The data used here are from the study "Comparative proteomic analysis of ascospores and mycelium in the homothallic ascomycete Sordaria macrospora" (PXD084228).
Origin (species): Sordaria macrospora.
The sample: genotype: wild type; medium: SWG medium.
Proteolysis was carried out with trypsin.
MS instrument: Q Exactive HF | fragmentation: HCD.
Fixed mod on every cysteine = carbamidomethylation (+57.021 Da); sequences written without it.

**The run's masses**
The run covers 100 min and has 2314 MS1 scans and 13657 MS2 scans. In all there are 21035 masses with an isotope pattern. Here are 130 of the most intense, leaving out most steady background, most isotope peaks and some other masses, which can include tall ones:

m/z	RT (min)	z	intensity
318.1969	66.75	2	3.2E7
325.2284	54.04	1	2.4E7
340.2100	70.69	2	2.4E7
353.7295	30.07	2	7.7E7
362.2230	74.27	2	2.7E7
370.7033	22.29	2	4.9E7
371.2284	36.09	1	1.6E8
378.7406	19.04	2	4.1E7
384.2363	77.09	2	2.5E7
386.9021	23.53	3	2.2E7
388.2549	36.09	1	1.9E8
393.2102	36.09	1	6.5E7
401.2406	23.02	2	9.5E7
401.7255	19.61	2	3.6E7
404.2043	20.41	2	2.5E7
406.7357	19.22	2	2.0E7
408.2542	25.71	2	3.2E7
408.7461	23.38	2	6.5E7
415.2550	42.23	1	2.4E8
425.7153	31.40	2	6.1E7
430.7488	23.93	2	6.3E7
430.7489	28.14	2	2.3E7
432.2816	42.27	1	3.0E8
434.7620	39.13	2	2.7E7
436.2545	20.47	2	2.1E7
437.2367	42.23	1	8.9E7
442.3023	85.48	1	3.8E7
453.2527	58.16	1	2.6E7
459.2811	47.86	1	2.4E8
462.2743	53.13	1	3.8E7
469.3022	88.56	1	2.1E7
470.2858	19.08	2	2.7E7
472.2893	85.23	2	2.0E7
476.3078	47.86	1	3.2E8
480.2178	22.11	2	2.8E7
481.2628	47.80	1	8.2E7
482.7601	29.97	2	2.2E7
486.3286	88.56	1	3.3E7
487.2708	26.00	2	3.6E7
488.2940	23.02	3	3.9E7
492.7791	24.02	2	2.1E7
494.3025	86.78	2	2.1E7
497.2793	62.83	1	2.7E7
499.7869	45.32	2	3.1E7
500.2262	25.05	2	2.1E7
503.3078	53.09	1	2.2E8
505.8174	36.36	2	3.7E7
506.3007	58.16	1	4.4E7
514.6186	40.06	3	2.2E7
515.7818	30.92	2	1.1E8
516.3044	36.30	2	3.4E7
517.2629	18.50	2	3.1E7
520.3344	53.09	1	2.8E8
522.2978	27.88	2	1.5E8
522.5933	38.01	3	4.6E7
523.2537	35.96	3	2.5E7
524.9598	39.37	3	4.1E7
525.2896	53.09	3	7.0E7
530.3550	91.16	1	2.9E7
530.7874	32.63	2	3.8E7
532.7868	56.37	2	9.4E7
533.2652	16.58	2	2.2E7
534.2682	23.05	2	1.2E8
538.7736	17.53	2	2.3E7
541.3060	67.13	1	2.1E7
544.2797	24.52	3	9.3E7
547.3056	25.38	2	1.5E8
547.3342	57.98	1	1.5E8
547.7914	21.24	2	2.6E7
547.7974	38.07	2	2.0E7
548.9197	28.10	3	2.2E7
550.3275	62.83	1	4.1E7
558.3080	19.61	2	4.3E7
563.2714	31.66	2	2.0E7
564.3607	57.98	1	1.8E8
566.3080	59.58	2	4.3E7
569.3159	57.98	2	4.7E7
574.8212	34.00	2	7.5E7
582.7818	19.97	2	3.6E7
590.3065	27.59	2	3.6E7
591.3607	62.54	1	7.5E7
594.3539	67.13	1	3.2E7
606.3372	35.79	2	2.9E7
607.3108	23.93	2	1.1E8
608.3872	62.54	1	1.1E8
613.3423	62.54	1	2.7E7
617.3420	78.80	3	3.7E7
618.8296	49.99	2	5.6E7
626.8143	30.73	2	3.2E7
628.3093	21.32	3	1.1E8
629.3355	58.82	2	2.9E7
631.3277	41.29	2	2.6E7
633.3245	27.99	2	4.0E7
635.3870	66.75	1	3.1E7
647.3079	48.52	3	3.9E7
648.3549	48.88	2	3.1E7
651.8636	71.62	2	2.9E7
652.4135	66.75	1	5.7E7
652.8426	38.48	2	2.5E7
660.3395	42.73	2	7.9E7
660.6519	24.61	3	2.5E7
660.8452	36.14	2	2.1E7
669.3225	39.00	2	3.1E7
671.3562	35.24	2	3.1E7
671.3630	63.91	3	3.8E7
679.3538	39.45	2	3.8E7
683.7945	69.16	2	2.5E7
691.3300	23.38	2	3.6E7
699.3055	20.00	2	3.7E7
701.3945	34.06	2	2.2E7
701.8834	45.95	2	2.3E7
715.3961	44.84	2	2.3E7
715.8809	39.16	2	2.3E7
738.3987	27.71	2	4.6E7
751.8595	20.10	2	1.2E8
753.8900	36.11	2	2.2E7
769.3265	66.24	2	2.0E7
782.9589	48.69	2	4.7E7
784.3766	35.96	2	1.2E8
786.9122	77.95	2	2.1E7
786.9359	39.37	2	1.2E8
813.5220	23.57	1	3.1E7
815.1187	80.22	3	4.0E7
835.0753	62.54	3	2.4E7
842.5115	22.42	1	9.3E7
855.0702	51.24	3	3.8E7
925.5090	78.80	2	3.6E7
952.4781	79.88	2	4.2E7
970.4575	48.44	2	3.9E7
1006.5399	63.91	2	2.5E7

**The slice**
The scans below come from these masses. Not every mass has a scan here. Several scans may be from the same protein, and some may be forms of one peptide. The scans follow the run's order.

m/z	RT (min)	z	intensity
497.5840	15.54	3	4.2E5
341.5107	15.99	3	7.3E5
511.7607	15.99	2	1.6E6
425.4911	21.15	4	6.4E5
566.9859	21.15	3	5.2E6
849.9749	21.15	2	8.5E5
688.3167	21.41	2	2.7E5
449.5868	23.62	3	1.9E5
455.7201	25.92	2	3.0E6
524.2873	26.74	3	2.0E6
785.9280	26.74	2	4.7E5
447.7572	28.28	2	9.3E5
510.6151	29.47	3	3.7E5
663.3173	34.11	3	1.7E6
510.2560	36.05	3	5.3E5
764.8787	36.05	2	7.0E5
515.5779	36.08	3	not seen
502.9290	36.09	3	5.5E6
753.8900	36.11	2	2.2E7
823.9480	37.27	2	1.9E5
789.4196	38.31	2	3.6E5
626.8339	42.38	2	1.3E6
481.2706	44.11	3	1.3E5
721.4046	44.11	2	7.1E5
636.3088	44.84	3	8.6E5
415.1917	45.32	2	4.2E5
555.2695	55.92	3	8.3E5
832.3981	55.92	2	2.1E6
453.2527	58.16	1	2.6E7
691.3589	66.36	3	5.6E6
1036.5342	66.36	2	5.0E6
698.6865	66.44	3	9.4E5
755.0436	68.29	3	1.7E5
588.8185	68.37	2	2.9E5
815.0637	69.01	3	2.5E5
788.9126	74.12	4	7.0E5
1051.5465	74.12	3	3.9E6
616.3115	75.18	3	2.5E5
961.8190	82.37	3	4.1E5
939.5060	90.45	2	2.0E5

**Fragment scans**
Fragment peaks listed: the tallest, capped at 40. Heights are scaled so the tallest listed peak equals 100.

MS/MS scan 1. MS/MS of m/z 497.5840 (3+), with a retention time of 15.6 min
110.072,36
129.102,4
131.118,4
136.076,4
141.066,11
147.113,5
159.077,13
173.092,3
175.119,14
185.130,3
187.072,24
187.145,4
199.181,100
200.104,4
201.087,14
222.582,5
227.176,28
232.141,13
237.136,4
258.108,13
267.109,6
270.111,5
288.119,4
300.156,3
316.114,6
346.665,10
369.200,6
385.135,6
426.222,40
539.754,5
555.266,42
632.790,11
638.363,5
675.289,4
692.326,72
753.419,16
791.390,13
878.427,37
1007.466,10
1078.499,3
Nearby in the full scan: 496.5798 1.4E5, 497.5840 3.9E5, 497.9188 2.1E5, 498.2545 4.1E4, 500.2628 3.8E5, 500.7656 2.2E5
Possible peptides:
1) LLADAESVHEGHGR	near certain
Peak annotations:
immonium H: 110.07
internal AD-CO: 159.08
internal AE-CO: 173.09
y1: 175.12
internal LA: 185.13
internal AD: 187.07
a2: 199.18
internal AE: 201.09
b2: 227.18
y2: 232.14
internal VH: 237.14
internal ADA: 258.11
internal HE: 267.11
internal AES-H2O: 270.11
internal AES: 288.12
internal LAD: 300.16
internal DAE: 316.11
y6^2+: 346.67
y3: 369.20
y4: 426.22
y10^2+: 539.75
y5: 555.27
y12^2+: 632.79
y6-NH3: 675.29
y6: 692.33
y7: 791.39
y8: 878.43
y9: 1007.47
y10: 1078.50

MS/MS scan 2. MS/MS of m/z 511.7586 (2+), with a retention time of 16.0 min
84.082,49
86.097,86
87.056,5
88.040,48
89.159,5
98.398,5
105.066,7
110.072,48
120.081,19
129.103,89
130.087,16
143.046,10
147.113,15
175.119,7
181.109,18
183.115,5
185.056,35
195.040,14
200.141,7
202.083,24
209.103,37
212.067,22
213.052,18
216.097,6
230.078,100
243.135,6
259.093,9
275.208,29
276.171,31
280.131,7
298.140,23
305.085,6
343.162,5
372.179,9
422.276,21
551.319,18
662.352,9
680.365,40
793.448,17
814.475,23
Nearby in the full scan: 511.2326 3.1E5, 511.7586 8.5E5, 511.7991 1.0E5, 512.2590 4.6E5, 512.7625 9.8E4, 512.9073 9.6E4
Possible peptides:
1) DNIEEFKK	very likely
Peak annotations:
immonium K-NH3: 84.08
immonium L/I: 86.10
immonium N: 87.06
a1: 88.04
immonium F: 120.08
y1-H2O: 129.10
y1-NH3: 130.09
y1: 147.11
a2: 202.08
b2-H2O: 212.07
b2-NH3: 213.05
b2: 230.08
internal IE: 243.14
internal EE: 259.09
y2: 275.21
internal FK: 276.17
b3: 343.16
internal IEE: 372.18
y3: 422.28
y4: 551.32
y5-H2O: 662.35
y5: 680.37
y6: 793.45

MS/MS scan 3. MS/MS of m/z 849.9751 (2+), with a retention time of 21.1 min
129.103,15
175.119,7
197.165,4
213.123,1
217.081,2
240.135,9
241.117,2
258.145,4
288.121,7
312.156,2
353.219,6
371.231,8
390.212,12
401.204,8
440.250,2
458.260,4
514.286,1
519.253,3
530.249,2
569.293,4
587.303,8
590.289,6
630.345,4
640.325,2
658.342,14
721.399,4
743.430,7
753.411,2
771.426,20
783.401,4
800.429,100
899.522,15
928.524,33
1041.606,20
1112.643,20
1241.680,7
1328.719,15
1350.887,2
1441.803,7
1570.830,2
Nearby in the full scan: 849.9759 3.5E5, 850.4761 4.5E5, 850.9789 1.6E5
Possible peptides:
1) KELSEALKPIAESQR	near certain
Peak annotations:
y1: 175.12
internal SE: 217.08
b2-H2O: 240.14
b2-NH3: 241.12
b2: 258.15
internal SEA: 288.12
b3-H2O: 353.22
b3: 371.23
y3: 390.21
internal LSEA: 401.20
b4-H2O: 440.25
b4: 458.26
y4: 519.25
b5-H2O: 569.29
b5: 587.30
y5: 590.29
a6: 630.35
b6-H2O: 640.33
b6: 658.34
y13^2+: 721.40
a7: 743.43
b7-H2O: 753.41
b7: 771.43
y7-NH3: 783.40
y7: 800.43
b8: 899.52
y8: 928.52
y9: 1041.61
y10: 1112.64
y11: 1241.68
y12: 1328.72
y13: 1441.80

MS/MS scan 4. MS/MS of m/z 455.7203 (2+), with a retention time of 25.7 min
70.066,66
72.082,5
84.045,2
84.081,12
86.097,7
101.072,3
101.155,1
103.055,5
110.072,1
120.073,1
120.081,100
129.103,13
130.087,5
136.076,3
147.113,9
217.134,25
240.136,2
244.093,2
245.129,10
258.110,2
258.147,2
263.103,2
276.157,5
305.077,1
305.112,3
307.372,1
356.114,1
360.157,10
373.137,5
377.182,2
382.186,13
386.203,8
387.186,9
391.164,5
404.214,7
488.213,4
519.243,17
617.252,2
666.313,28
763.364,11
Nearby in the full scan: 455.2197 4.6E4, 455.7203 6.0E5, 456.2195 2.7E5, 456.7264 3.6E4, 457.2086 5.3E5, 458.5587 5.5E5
Possible peptides:
1) FPFDQEK	near certain
Peak annotations:
immonium P: 70.07
immonium E-H2O: 84.05
immonium K-NH3: 84.08
immonium Q: 101.07
immonium F: 120.08
y1-H2O: 129.10
y1-NH3: 130.09
y1: 147.11
a2: 217.13
internal DQ: 244.09
b2: 245.13
internal QE: 258.11
y2-H2O: 258.15
internal FD: 263.10
y2: 276.16
internal PFD: 360.16
internal DQE: 373.14
y6^2+: 382.19
y3-H2O: 386.20
y3-NH3: 387.19
internal FDQ: 391.16
y3: 404.21
internal PFDQ: 488.21
y4: 519.24
y5: 666.31
y6: 763.36

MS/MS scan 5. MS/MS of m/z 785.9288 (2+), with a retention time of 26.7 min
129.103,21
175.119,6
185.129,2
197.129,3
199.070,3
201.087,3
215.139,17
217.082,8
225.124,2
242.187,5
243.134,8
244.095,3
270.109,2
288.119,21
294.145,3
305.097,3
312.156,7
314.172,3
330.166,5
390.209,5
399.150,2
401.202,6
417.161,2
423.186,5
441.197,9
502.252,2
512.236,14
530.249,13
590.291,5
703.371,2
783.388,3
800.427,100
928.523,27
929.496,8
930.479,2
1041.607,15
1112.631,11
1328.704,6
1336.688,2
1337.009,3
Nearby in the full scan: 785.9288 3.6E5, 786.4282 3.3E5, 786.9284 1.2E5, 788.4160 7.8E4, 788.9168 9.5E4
Against scan 3, this peptide measures about 128.09 Da lighter. The peaks in common include scan 3's y1, y3, y5, y7, y8 and y9. Moved by the same mass: scan 3's b3 to 243.13 (b2 here), b4 to 330.17 (b3 here), b6 to 530.25 (b5 here).
Possible peptides:
1) ELSEALKPIAESQR	near certain
Peak annotations:
y1: 175.12
internal AL: 185.13
internal SE-H2O: 199.07
internal EA: 201.09
a2: 215.14
internal SE: 217.08
b2-H2O: 225.12
internal LK: 242.19
b2: 243.13
internal SEA-H2O: 270.11
internal SEA: 288.12
b3-H2O: 312.16
internal EAL: 314.17
b3: 330.17
y3: 390.21
internal LSEA: 401.20
b4-H2O: 441.20
a5: 502.25
b5-H2O: 512.24
b5: 530.25
y5: 590.29
y6: 703.37
y7: 800.43
y8: 928.52
y9: 1041.61

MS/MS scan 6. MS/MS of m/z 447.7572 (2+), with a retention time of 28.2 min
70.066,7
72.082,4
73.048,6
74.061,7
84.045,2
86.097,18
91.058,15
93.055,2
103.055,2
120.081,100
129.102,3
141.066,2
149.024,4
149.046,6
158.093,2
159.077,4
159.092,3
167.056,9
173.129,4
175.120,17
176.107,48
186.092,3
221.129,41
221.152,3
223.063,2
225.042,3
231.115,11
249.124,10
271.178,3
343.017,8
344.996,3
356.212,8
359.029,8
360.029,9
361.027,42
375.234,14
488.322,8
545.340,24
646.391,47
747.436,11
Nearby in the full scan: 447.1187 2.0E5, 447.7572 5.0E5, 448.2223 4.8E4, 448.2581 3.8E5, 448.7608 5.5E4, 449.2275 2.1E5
Possible peptides:
1) FTTGLSIR	near certain
Peak annotations:
immonium T: 74.06
immonium L/I: 86.10
immonium F: 120.08
internal TG-H2O: 141.07
y1-NH3: 158.09
internal TG: 159.08
y1: 175.12
a2: 221.13
b2-H2O: 231.12
b2: 249.12
y2-NH3: 271.18
y3: 375.23
y4: 488.32
y5: 545.34
y6: 646.39
y7: 747.44

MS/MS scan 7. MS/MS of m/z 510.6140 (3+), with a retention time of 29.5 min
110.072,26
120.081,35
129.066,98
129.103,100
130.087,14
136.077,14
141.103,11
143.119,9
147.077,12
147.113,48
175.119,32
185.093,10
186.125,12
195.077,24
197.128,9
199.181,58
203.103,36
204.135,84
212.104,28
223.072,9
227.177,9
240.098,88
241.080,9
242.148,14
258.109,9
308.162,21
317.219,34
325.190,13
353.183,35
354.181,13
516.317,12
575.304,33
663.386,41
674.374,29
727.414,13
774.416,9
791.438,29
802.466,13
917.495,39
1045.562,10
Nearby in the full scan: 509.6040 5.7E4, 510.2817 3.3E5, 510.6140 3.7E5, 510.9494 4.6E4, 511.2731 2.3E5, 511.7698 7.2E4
Possible peptides:
1) EQLIQDKVEELGK with an M+1 precursor	near certain
Peak annotations:
y1-H2O: 129.10
y1-NH3: 130.09
y1: 147.11
y2-H2O: 186.13
y2: 204.14
b2-H2O: 240.10
b2-NH3: 241.08
b2: 258.11
y3: 317.22
b3-H2O: 353.18
y5: 575.30
y6: 674.37
y7: 802.47
y8: 917.50
y9: 1045.56

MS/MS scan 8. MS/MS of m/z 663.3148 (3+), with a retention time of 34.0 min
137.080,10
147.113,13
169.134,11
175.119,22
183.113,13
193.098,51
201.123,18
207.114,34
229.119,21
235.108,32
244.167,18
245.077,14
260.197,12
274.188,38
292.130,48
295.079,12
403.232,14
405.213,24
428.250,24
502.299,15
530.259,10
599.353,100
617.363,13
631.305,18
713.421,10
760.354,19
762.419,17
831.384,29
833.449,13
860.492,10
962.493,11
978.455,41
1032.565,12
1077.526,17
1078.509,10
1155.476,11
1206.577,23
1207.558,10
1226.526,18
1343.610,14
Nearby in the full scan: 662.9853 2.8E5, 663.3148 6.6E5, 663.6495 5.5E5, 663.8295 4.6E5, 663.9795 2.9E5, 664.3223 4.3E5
Possible peptides:
1) IDESSLHEDEAYPVEVR	near certain
Peak annotations:
y1: 175.12
a2: 201.12
internal AY-CO: 207.11
b2: 229.12
internal AY: 235.11
internal DE: 245.08
y2: 274.19
y3: 403.23
y4: 502.30
y9-H2O^2+: 530.26
y5: 599.35
y6: 762.42
y7: 833.45
y8: 962.49
y9: 1077.53
b10: 1155.48
y10: 1206.58
b11: 1226.53
y11: 1343.61

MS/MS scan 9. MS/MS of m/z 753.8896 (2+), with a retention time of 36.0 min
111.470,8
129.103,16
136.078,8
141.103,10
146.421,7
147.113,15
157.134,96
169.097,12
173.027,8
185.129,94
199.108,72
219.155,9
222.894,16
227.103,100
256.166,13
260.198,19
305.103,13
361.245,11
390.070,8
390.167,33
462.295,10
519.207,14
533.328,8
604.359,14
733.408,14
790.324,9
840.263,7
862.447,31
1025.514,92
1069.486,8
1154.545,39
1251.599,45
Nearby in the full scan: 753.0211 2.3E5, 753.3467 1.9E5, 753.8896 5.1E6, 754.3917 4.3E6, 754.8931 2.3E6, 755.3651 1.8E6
Possible peptides:
1) ALAPEYEEAATTLK	near certain
Peak annotations:
y1-H2O: 129.10
immonium Y: 136.08
internal AP-CO: 141.10
y1: 147.11
a2: 157.13
internal AP: 169.10
b2: 185.13
internal PE-CO: 199.11
internal PE: 227.10
b3: 256.17
y2: 260.20
y3: 361.25
internal PEY: 390.17
y4: 462.30
internal PEYE: 519.21
y5: 533.33
y6: 604.36
y7: 733.41
y8: 862.45
y9: 1025.51
y10: 1154.55
y11: 1251.60

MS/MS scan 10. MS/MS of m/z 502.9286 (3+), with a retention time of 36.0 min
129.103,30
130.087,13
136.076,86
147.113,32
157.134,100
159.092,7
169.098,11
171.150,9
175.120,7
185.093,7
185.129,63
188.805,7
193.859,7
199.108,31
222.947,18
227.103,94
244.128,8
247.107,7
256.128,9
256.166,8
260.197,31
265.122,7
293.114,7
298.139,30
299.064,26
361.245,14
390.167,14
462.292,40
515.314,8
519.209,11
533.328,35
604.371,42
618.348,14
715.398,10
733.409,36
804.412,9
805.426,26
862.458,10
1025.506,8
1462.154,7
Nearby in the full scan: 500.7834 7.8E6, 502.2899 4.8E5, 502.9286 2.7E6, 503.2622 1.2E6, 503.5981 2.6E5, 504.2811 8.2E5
Same neutral mass as scan 9, at another charge and at about the same time. The peaks in common include that scan's y2, y3, y4, y5, y6, y7, y8 and y9.
Possible peptides:
1) ALAPEYEEAATTLK	near certain
Peak annotations:
y1-H2O: 129.10
y1-NH3: 130.09
immonium Y: 136.08
y1: 147.11
a2: 157.13
internal AP: 169.10
b2: 185.13
internal PE-CO: 199.11
internal PE: 227.10
internal AAT: 244.13
b3: 256.17
y2: 260.20
internal EY: 293.11
internal APE: 298.14
y3: 361.25
internal PEY: 390.17
y4: 462.29
y5-H2O: 515.31
internal PEYE: 519.21
y5: 533.33
y6: 604.37
y7-H2O: 715.40
y7: 733.41
y8: 862.46
y9: 1025.51

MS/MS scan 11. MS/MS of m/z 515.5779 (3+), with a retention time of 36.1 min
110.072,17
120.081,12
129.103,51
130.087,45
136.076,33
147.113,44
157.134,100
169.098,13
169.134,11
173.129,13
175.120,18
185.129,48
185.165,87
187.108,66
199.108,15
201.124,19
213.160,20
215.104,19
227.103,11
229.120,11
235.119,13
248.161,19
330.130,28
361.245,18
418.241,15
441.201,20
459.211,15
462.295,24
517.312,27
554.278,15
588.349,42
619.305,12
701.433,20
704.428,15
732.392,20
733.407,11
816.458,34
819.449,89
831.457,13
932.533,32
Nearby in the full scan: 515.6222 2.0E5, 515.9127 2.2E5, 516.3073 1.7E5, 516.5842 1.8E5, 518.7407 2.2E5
Possible peptides:
1) ALAPEYEEAATTLK, carrying a calcium ion in place of two protons (+37.947 Da) at an undetermined site	toss-up
Peak annotations:
y1-H2O: 129.10
y1-NH3: 130.09
immonium Y: 136.08
y1: 147.11
a2: 157.13
b2: 185.13
internal EEA: 330.13
y3: 361.25
y4: 462.30
y7: 733.41

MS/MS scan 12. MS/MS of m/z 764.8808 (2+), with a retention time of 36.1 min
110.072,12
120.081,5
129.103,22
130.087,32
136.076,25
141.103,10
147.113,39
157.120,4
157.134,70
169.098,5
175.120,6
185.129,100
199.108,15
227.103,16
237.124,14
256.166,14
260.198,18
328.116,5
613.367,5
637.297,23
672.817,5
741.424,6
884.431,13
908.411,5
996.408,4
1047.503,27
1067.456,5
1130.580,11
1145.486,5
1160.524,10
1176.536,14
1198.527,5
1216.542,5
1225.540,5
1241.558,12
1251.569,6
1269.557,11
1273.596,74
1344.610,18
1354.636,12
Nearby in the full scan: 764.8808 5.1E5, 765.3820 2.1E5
Against scan 9, this peptide measures about 21.98 Da heavier. Recurring here: scan 9's b2, b3, y1 and y2. Moved by the same mass: scan 9's y8 to 884.43, y9 to 1047.50, y10 to 1176.54, y11 to 1273.60.
Possible peptides:
1) ALAPEYEEAATTLK, carrying a sodium ion in place of a proton (+21.982 Da) at an undetermined site	very likely
Peak annotations:
y1-H2O: 129.10
y1-NH3: 130.09
immonium Y: 136.08
internal AP-CO: 141.10
y1: 147.11
a2: 157.13
internal AP: 169.10
b2: 185.13
internal PE-CO: 199.11
internal PE: 227.10
b3: 256.17
y2: 260.20
y11^2+: 637.30
y12^2+: 672.82
y8: 884.43
y9: 1047.50
b10: 1067.46
y10: 1176.54
a12: 1241.56
b12-H2O: 1251.57
b12: 1269.56
y11: 1273.60
y12: 1344.61

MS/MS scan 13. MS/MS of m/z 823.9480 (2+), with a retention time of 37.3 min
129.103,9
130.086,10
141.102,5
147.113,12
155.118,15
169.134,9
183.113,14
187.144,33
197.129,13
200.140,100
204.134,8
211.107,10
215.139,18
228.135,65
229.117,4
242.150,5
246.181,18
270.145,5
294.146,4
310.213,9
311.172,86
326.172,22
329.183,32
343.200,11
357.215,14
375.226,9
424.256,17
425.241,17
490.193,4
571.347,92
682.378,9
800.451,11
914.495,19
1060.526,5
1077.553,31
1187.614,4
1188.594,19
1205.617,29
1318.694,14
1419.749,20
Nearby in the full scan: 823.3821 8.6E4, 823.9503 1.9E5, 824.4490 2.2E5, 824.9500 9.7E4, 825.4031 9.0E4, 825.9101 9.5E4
Possible peptides:
1) NITIQYNTQPVEVK	near certain
Peak annotations:
y1-H2O: 129.10
y1-NH3: 130.09
y1: 147.11
internal PV-CO: 169.13
internal IT-CO: 187.14
internal PV: 197.13
a2: 200.14
b2-NH3: 211.11
internal IT: 215.14
b2: 228.14
internal VE: 229.12
internal IQ: 242.15
y2: 246.18
b3-H2O: 311.17
internal PVE: 326.17
b3: 329.18
internal TIQ: 343.20
y3-H2O: 357.22
y3: 375.23
b4-H2O: 424.26
b4-NH3: 425.24
y5: 571.35
y6-NH3: 682.38
y7: 800.45
y8: 914.50
y9-NH3: 1060.53
y9: 1077.55
y10-H2O: 1187.61
y10-NH3: 1188.59
y10: 1205.62
y11: 1318.69
y12: 1419.75

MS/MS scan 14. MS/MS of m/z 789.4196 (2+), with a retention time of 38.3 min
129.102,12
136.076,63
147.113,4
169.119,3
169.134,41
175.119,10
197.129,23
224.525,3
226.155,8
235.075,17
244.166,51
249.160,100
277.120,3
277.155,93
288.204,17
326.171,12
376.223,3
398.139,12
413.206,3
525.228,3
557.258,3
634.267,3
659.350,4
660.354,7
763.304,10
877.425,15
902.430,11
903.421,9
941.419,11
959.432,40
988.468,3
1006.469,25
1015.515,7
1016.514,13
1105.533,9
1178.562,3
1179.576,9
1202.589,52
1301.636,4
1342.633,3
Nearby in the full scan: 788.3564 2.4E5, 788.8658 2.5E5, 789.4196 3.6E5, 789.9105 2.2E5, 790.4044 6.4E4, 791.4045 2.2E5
Possible peptides:
1) LYVPVESGSSLSDPK	very likely
Peak annotations:
y1-H2O: 129.10
immonium Y: 136.08
y1: 147.11
internal VP-CO: 169.13
internal VP: 197.13
y2-H2O: 226.16
y2: 244.17
a2: 249.16
b2: 277.16
internal PVE: 326.17
b3: 376.22
internal PVES: 413.21
internal PVESGS: 557.26
y9: 877.43
y10-H2O: 988.47
y10: 1006.47
y11: 1105.53
y12: 1202.59
Probably co-isolated: M[Oxidation]SYYLNEAANDLR, 2+, precursor 788.36. Ions: y1 175.12, b2 235.08, y2 288.20, b3 398.14, y6 659.35, y8 902.43, y9 1015.52

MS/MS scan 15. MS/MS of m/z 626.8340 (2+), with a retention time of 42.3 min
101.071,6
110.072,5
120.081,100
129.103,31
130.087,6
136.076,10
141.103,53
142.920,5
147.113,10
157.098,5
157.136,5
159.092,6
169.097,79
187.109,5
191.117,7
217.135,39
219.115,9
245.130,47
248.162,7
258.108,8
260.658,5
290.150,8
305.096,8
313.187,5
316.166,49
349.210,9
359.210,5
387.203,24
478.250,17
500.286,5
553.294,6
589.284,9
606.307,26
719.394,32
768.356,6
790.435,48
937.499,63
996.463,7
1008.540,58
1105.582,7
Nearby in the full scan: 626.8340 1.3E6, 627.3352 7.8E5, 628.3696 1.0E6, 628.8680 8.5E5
Possible peptides:
1) FPAFAIQETTK	near certain
Peak annotations:
immonium Q: 101.07
immonium F: 120.08
y1-H2O: 129.10
y1-NH3: 130.09
internal PA-CO: 141.10
y1: 147.11
internal PA: 169.10
internal AF-CO: 191.12
a2: 217.14
internal AF: 219.12
b2: 245.13
y2: 248.16
internal QE: 258.11
internal AFA: 290.15
internal AIQ: 313.19
b3: 316.17
y3: 349.21
y7-NH3^2+: 387.20
y4: 478.25
internal PAFAI: 500.29
y10^2+: 553.29
y5-NH3: 589.28
y5: 606.31
y6: 719.39
y7: 790.44
y8: 937.50
y9: 1008.54
y10: 1105.58

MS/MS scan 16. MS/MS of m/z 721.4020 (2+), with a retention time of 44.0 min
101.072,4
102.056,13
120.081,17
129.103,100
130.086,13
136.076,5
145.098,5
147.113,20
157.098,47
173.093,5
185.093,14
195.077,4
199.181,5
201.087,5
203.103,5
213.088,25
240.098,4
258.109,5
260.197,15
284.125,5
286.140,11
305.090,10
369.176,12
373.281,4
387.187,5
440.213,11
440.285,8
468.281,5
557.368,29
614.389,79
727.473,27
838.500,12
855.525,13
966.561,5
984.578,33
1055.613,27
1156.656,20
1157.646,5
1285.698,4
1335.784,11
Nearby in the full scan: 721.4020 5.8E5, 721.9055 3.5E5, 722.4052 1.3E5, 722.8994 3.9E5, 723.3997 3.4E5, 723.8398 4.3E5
Possible peptides:
1) GVETAEQLGPSLLK	near certain
Peak annotations:
immonium Q: 101.07
immonium E: 102.06
a2: 129.10
y1-NH3: 130.09
internal TA-CO: 145.10
y1: 147.11
b2: 157.10
internal TA: 173.09
internal PS: 185.09
internal AE: 201.09
internal EQ-H2O: 240.10
internal EQ: 258.11
y2: 260.20
b3: 286.14
b4-H2O: 369.18
y3: 373.28
b4: 387.19
b5-H2O: 440.21
y5: 557.37
y6: 614.39
y7: 727.47
y8-NH3: 838.50
y8: 855.53
y9-H2O: 966.56
y9: 984.58
y10: 1055.61
y11: 1156.66
y12: 1285.70

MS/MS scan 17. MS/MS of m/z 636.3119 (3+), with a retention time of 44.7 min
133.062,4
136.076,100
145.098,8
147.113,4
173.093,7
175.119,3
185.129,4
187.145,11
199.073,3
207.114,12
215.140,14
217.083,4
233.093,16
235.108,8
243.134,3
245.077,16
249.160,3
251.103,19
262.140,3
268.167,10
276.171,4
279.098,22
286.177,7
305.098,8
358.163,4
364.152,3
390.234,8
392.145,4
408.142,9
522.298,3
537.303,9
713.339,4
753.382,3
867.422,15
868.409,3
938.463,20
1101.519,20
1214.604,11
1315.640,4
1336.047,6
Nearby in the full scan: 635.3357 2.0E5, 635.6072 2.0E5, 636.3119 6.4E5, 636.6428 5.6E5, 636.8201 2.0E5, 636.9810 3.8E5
Possible peptides:
1) YDELATLYANSEFKDK	near certain
Peak annotations:
immonium Y: 136.08
internal AT-CO: 145.10
y1: 147.11
internal AT: 173.09
internal LA: 185.13
internal TL-CO: 187.15
internal SE-H2O: 199.07
internal YA-CO: 207.11
internal TL: 215.14
internal SE: 217.08
internal YA: 235.11
internal EL: 243.13
internal DE: 245.08
a2: 251.10
y2: 262.14
internal LAT-H2O: 268.17
internal FK: 276.17
b2: 279.10
internal LAT: 286.18
internal DEL: 358.16
internal SEF: 364.15
y3: 390.23
b3: 408.14
y4: 537.30
y6: 753.38
y7: 867.42
y8: 938.46
y9: 1101.52
y10: 1214.60
y11: 1315.64

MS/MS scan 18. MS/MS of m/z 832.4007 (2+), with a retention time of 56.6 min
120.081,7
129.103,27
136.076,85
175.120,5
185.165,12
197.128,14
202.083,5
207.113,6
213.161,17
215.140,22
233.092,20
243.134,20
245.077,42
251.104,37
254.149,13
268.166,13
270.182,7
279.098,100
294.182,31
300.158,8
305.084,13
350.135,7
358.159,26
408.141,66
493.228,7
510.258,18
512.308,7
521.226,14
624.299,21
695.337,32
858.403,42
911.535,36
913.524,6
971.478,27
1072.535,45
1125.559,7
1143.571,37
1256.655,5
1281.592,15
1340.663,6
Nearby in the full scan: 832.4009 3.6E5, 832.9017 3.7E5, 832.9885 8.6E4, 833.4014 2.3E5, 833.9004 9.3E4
Compared with scan 17, this peptide measures about 243.13 Da lighter. Shared peaks include that scan's b2 and b3. Moved by the same mass: scan 17's y4 to 294.18 (y2 here), y6 to 510.26 (y4 here), y7 to 624.30 (y5 here), y8 to 695.34 (y6 here), y9 to 858.40 (y7 here).
Possible peptides:
1) YDELATLYANSEFK	near certain
Peak annotations:
immonium F: 120.08
y1-H2O: 129.10
immonium Y: 136.08
internal TL-H2O: 197.13
internal NS: 202.08
internal TL: 215.14
internal EL: 243.13
internal DE: 245.08
a2: 251.10
b2: 279.10
y2: 294.18
internal DEL: 358.16
b3: 408.14
y4-NH3: 493.23
y4: 510.26
b4: 521.23
y5: 624.30
y6: 695.34
y7: 858.40
y8: 971.48
y9: 1072.54
y10-H2O: 1125.56
y10: 1143.57
y11: 1256.66

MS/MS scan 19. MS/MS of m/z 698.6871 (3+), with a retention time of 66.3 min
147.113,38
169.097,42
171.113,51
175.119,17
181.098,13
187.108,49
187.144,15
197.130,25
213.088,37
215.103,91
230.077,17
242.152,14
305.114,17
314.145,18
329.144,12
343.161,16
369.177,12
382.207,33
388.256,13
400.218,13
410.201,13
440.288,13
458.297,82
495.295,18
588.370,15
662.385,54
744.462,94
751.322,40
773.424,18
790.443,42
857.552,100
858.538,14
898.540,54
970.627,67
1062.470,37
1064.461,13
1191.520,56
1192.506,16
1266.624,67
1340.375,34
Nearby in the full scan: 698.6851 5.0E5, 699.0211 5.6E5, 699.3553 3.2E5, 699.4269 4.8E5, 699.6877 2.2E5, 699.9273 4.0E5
Possible peptides:
1) VDATLNDVPDEIQGFPTIK with a sodium ion in place of a proton (+21.982 Da) (unlocalised)	toss-up
Peak annotations:
y1: 147.11
a2: 187.11
b2: 215.10
b4-H2O: 369.18
internal ATLN: 400.22
y4-H2O: 440.29
y4: 458.30
y6: 662.39
b7: 751.32
y7-NH3: 773.42
y7: 790.44
b10: 1062.47
b11: 1191.52

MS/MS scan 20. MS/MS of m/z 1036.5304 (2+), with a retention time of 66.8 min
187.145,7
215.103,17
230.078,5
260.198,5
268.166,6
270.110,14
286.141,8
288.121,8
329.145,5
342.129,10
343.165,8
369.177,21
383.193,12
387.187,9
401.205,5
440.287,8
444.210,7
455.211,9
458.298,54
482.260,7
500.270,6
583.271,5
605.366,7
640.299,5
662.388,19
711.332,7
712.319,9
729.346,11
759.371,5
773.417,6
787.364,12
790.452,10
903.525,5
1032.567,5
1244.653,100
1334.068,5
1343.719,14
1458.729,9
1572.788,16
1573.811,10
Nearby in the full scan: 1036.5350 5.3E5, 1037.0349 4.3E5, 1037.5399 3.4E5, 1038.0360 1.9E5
Possible peptides:
1) VDATLNDVPDEIQGFPTIK	near certain
Peak annotations:
b2: 215.10
internal ND: 230.08
y2: 260.20
internal DAT-H2O: 270.11
b3: 286.14
internal DAT: 288.12
internal NDV: 329.15
internal PDE: 342.13
b4-H2O: 369.18
b4: 387.19
internal DATL: 401.21
y4-H2O: 440.29
internal TLND: 444.21
internal PDEI: 455.21
y4: 458.30
b5-H2O: 482.26
b5: 500.27
internal PDEIQ: 583.27
y5: 605.37
y6: 662.39
b7-H2O: 711.33
b7-NH3: 712.32
b7: 729.35
y7-NH3: 773.42
y7: 790.45
y8: 903.53
y9: 1032.57
y11: 1244.65
y12: 1343.72
y13: 1458.73
y14: 1572.79

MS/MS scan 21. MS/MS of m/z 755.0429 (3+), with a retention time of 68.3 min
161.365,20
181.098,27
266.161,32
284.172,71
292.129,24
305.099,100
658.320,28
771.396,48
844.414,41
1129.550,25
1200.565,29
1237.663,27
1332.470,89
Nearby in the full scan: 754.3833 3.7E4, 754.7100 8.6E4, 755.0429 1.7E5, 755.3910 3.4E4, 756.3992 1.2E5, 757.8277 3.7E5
Possible peptides:
1) LPDFQAVYQADGITCWIHK with an M+1 precursor	very likely
Peak annotations:
y2-H2O: 266.16
y2: 284.17
internal PDFQAV: 658.32
b7: 771.40
y6: 844.41
y9: 1129.55
y10: 1200.57

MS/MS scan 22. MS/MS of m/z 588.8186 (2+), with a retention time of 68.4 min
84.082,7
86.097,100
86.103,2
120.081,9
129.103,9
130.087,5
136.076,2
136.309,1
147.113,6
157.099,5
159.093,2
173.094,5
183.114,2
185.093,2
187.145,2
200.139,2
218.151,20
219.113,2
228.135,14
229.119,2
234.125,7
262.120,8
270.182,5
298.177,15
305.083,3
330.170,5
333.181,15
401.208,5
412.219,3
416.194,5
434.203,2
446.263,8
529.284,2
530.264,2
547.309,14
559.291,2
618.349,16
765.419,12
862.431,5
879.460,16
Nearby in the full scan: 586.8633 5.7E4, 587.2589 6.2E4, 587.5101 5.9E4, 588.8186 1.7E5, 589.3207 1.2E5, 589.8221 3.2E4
Possible peptides:
1) [Formyl]-GVINFATIDAK	very likely
Peak annotations:
immonium K-NH3: 84.08
immonium L/I: 86.10
immonium F: 120.08
y1-H2O: 129.10
y1-NH3: 130.09
y1: 147.11
a2: 157.10
internal AT: 173.09
b2: 185.09
y2-H2O: 200.14
y2: 218.15
internal FA: 219.11
internal IN: 228.14
internal ID: 229.12
internal NF-CO: 234.13
internal NF: 262.12
a3: 270.18
b3: 298.18
internal TID: 330.17
y3: 333.18
internal ATID: 401.21
b4: 412.22
internal NFAT: 434.20
y4: 446.26
y5: 547.31
b5: 559.29
y6: 618.35
y7: 765.42
y8-NH3: 862.43
y8: 879.46

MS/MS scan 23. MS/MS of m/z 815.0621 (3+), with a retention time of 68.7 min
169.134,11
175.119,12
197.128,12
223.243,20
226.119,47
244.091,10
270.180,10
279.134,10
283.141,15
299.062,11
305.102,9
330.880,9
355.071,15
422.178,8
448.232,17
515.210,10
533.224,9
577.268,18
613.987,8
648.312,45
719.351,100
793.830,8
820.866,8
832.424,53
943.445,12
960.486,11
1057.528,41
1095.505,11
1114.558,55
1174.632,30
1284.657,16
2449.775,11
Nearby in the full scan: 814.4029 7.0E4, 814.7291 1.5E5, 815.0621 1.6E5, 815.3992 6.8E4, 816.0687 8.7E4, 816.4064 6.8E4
Possible peptides:
1) STTNEIFN[Deamidated]SYGIGPQIAAESWR with an M+1 precursor	toss-up
2) STTNEIFNSYGIGPQIAAESWR with an M+2 precursor	long shot
A deamidated peptide is hard to tell from a heavier isotope of the unmodified one.
Peak annotations, assuming the first:
y1: 175.12
internal PQ: 226.12
internal NE: 244.09
internal GPQ: 283.14
y3: 448.23
b5-H2O: 515.21
b5: 533.22
y4: 577.27
y5: 648.31
y6: 719.35
y7: 832.42
y8-NH3: 943.45
y8: 960.49
y9: 1057.53
y10: 1114.56
y12: 1284.66

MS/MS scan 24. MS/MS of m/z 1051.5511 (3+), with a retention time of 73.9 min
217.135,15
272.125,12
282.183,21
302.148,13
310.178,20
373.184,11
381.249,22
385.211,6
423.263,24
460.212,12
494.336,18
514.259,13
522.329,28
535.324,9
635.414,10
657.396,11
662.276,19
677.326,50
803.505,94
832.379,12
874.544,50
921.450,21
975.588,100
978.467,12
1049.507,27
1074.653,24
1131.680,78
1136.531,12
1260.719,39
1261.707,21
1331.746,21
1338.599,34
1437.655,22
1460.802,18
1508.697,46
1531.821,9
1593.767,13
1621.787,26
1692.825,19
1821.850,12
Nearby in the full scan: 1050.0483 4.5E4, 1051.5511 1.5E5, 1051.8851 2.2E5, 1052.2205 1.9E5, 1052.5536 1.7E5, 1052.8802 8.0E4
Possible peptides:
1) LRDEYPFGASSDVALAEAEGVTAPAIVLYK	near certain
Peak annotations:
internal AEA: 272.13
internal PAI: 282.18
internal PFG: 302.15
y2: 310.18
internal PFGA: 373.18
internal PAIV: 381.25
internal ALAE: 385.21
y3: 423.26
internal PAIVL: 494.34
b4: 514.26
y4: 522.33
y5: 635.41
internal PAIVLY: 657.40
b5: 677.33
y7: 803.51
y8: 874.54
b7: 921.45
y9: 975.59
b8: 978.47
b9: 1049.51
y10: 1074.65
y11: 1131.68
b10: 1136.53
y12: 1260.72
y13: 1331.75
b12: 1338.60
b13: 1437.66
y14: 1460.80
b14: 1508.70
b15: 1621.79
b16: 1692.83
b17: 1821.85

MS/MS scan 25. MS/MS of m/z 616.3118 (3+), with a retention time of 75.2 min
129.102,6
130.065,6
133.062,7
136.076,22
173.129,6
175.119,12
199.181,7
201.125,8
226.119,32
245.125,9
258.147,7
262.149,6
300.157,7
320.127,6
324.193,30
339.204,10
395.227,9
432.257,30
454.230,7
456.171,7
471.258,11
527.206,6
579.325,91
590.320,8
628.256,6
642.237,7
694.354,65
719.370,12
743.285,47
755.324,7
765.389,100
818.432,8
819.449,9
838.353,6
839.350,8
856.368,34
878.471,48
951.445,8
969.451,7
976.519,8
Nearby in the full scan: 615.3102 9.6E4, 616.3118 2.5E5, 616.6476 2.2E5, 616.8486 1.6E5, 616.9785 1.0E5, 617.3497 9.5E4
Possible peptides:
1) TPEDNADLLIADFGLSR	near certain
Peak annotations:
internal LS-CO: 173.13
y1: 175.12
internal LS: 201.13
y2-NH3: 245.13
internal GLS: 258.15
y2: 262.15
a3: 300.16
internal DFG: 320.13
y4: 432.26
internal PEDN: 456.17
internal PEDNA: 527.21
y5: 579.33
b6: 628.26
internal PEDNAD: 642.24
y6: 694.35
b7: 743.29
y7: 765.39
b8-H2O: 838.35
b8-NH3: 839.35
b8: 856.37
y8: 878.47
b9-H2O: 951.45
b9: 969.45

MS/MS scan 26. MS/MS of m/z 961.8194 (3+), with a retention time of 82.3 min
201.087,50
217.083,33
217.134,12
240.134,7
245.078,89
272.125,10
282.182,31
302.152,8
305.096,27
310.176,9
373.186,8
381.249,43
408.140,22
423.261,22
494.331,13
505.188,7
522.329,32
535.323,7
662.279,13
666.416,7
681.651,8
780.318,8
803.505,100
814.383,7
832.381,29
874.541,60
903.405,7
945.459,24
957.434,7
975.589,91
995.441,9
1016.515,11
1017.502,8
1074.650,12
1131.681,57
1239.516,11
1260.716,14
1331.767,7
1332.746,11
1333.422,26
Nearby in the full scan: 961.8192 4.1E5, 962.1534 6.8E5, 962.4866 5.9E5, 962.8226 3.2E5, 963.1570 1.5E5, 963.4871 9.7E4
Relative to scan 24, this peptide measures about 269.20 Da lighter. Shared peaks include that scan's y4, y7, y8, y9, y10, y11, y12 and y13. Shifted by that mass: scan 24's b5 to 408.14 (b3 here), b9 to 780.32 (b7 here), b14 to 1239.52 (b12 here).
Possible peptides:
1) DEYPFGASSDVALAEAEGVTAPAIVLYK	near certain
Peak annotations:
internal AE: 201.09
a2: 217.08
internal APA: 240.13
b2: 245.08
internal AEA: 272.13
internal PAI: 282.18
internal PFG: 302.15
y2: 310.18
internal PFGA: 373.19
internal PAIV: 381.25
b3: 408.14
y3: 423.26
internal PAIVL: 494.33
b4: 505.19
y4: 522.33
b7: 780.32
y7: 803.51
y8: 874.54
y9: 975.59
y10: 1074.65
y11: 1131.68
b12: 1239.52
y12: 1260.72
y13: 1331.77

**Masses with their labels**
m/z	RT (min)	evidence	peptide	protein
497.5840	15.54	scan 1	LLADAESVHEGHGR	Phenol 2-monooxygenase (A0A8S8ZU06)
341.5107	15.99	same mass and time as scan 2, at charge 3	DNIEEFKK	Protein disulfide-isomerase (A0A8S8ZR77)
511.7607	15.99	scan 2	DNIEEFKK	Protein disulfide-isomerase (A0A8S8ZR77)
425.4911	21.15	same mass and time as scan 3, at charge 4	KELSEALKPIAESQR	Protein disulfide-isomerase (A0A8S8ZR77)
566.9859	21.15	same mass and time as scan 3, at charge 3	KELSEALKPIAESQR	Protein disulfide-isomerase (A0A8S8ZR77)
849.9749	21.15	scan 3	KELSEALKPIAESQR	Protein disulfide-isomerase (A0A8S8ZR77)
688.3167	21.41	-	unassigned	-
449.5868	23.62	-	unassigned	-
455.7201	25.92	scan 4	FPFDQEK	Protein disulfide-isomerase (A0A8S8ZR77)
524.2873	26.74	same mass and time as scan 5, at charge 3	ELSEALKPIAESQR	Protein disulfide-isomerase (A0A8S8ZR77)
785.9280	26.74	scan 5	ELSEALKPIAESQR	Protein disulfide-isomerase (A0A8S8ZR77)
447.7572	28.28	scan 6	FTTGLSIR	Phenol 2-monooxygenase (A0A8S8ZU06)
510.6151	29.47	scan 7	EQLIQDKVEELGK with an M+1 precursor	Phenol 2-monooxygenase (A0A8S8ZU06)
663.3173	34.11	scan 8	IDESSLHEDEAYPVEVR	Phenol 2-monooxygenase (A0A8S8ZU06)
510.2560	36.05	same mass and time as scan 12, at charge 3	ALAPEYEEAATTLK with a sodium ion in place of a proton (+21.982 Da); the site is not settled	Protein disulfide-isomerase (A0A8S8ZR77)
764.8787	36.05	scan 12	ALAPEYEEAATTLK, carrying a sodium ion in place of a proton (+21.982 Da) at an undetermined site	Protein disulfide-isomerase (A0A8S8ZR77)
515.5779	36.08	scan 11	ALAPEYEEAATTLK and a calcium ion in place of two protons (+37.947 Da), position not fixed by the fragments (only a guess)	Protein disulfide-isomerase (A0A8S8ZR77), if the peptide is right
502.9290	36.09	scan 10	ALAPEYEEAATTLK	Protein disulfide-isomerase (A0A8S8ZR77)
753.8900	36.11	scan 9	ALAPEYEEAATTLK	Protein disulfide-isomerase (A0A8S8ZR77)
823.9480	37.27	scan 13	NITIQYNTQPVEVK	Phenol 2-monooxygenase (A0A8S8ZU06)
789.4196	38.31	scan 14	LYVPVESGSSLSDPK	Phenol 2-monooxygenase (A0A8S8ZU06)
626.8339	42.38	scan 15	FPAFAIQETTK	Protein disulfide-isomerase (A0A8S8ZR77)
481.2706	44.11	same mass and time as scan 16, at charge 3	GVETAEQLGPSLLK	Phenol 2-monooxygenase (A0A8S8ZU06)
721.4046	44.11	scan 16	GVETAEQLGPSLLK	Phenol 2-monooxygenase (A0A8S8ZU06)
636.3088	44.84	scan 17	YDELATLYANSEFKDK	Protein disulfide-isomerase (A0A8S8ZR77)
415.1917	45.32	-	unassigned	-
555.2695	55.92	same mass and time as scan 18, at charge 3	YDELATLYANSEFK	Protein disulfide-isomerase (A0A8S8ZR77)
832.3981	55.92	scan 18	YDELATLYANSEFK	Protein disulfide-isomerase (A0A8S8ZR77)
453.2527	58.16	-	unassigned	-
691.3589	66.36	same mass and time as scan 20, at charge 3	VDATLNDVPDEIQGFPTIK	Protein disulfide-isomerase (A0A8S8ZR77)
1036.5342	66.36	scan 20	VDATLNDVPDEIQGFPTIK	Protein disulfide-isomerase (A0A8S8ZR77)
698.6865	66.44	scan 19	VDATLNDVPDEIQGFPTIK with a sodium ion in place of a proton (+21.982 Da); the site is not settled (only a guess)	Protein disulfide-isomerase (A0A8S8ZR77), if the peptide is right
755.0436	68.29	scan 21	LPDFQAVYQADGITCWIHK with an M+1 precursor	Phenol 2-monooxygenase (A0A8S8ZU06)
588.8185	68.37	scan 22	[Formyl]-GVINFATIDAK	Protein disulfide-isomerase (A0A8S8ZR77)
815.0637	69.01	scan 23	STTNEIFN[Deamidated]SYGIGPQIAAESWR with an M+1 precursor (uncertain)	Phenol 2-monooxygenase (A0A8S8ZU06)
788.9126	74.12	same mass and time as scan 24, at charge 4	LRDEYPFGASSDVALAEAEGVTAPAIVLYK	Protein disulfide-isomerase (A0A8S8ZR77)
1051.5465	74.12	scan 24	LRDEYPFGASSDVALAEAEGVTAPAIVLYK	Protein disulfide-isomerase (A0A8S8ZR77)
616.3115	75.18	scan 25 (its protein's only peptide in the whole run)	TPEDNADLLIADFGLSR	Protein kinase domain-containing protein (A0A8S9A1P5) (rests on one peptide)
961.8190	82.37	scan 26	DEYPFGASSDVALAEAEGVTAPAIVLYK	Protein disulfide-isomerase (A0A8S8ZR77)
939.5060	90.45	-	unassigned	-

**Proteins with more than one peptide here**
- Scans 1, 6, 7, 8, 13, 14, 16, 21 and 23: 9 peptides of Phenol 2-monooxygenase (SMACR_03046, A0A8S8ZU06). These scans cover residues 52-73, 93-105, 129-159, 264-278, 420-427, 439-452, 461-479 and 568-581 of its 628 residues.
- Scans 2, 3, 4, 5, 9, 10, 12, 15, 17, 18, 20, 22, 24 and 26: 12 peptides of Protein disulfide-isomerase (SMACR_00384, A0A8S8ZR77). These scans cover residues 55-68, 136-143, 171-200, 260-285, 301-311, 315-321, 395-410 and 416-434 of its 505 residues. Scans 11 and 19 may belong here too.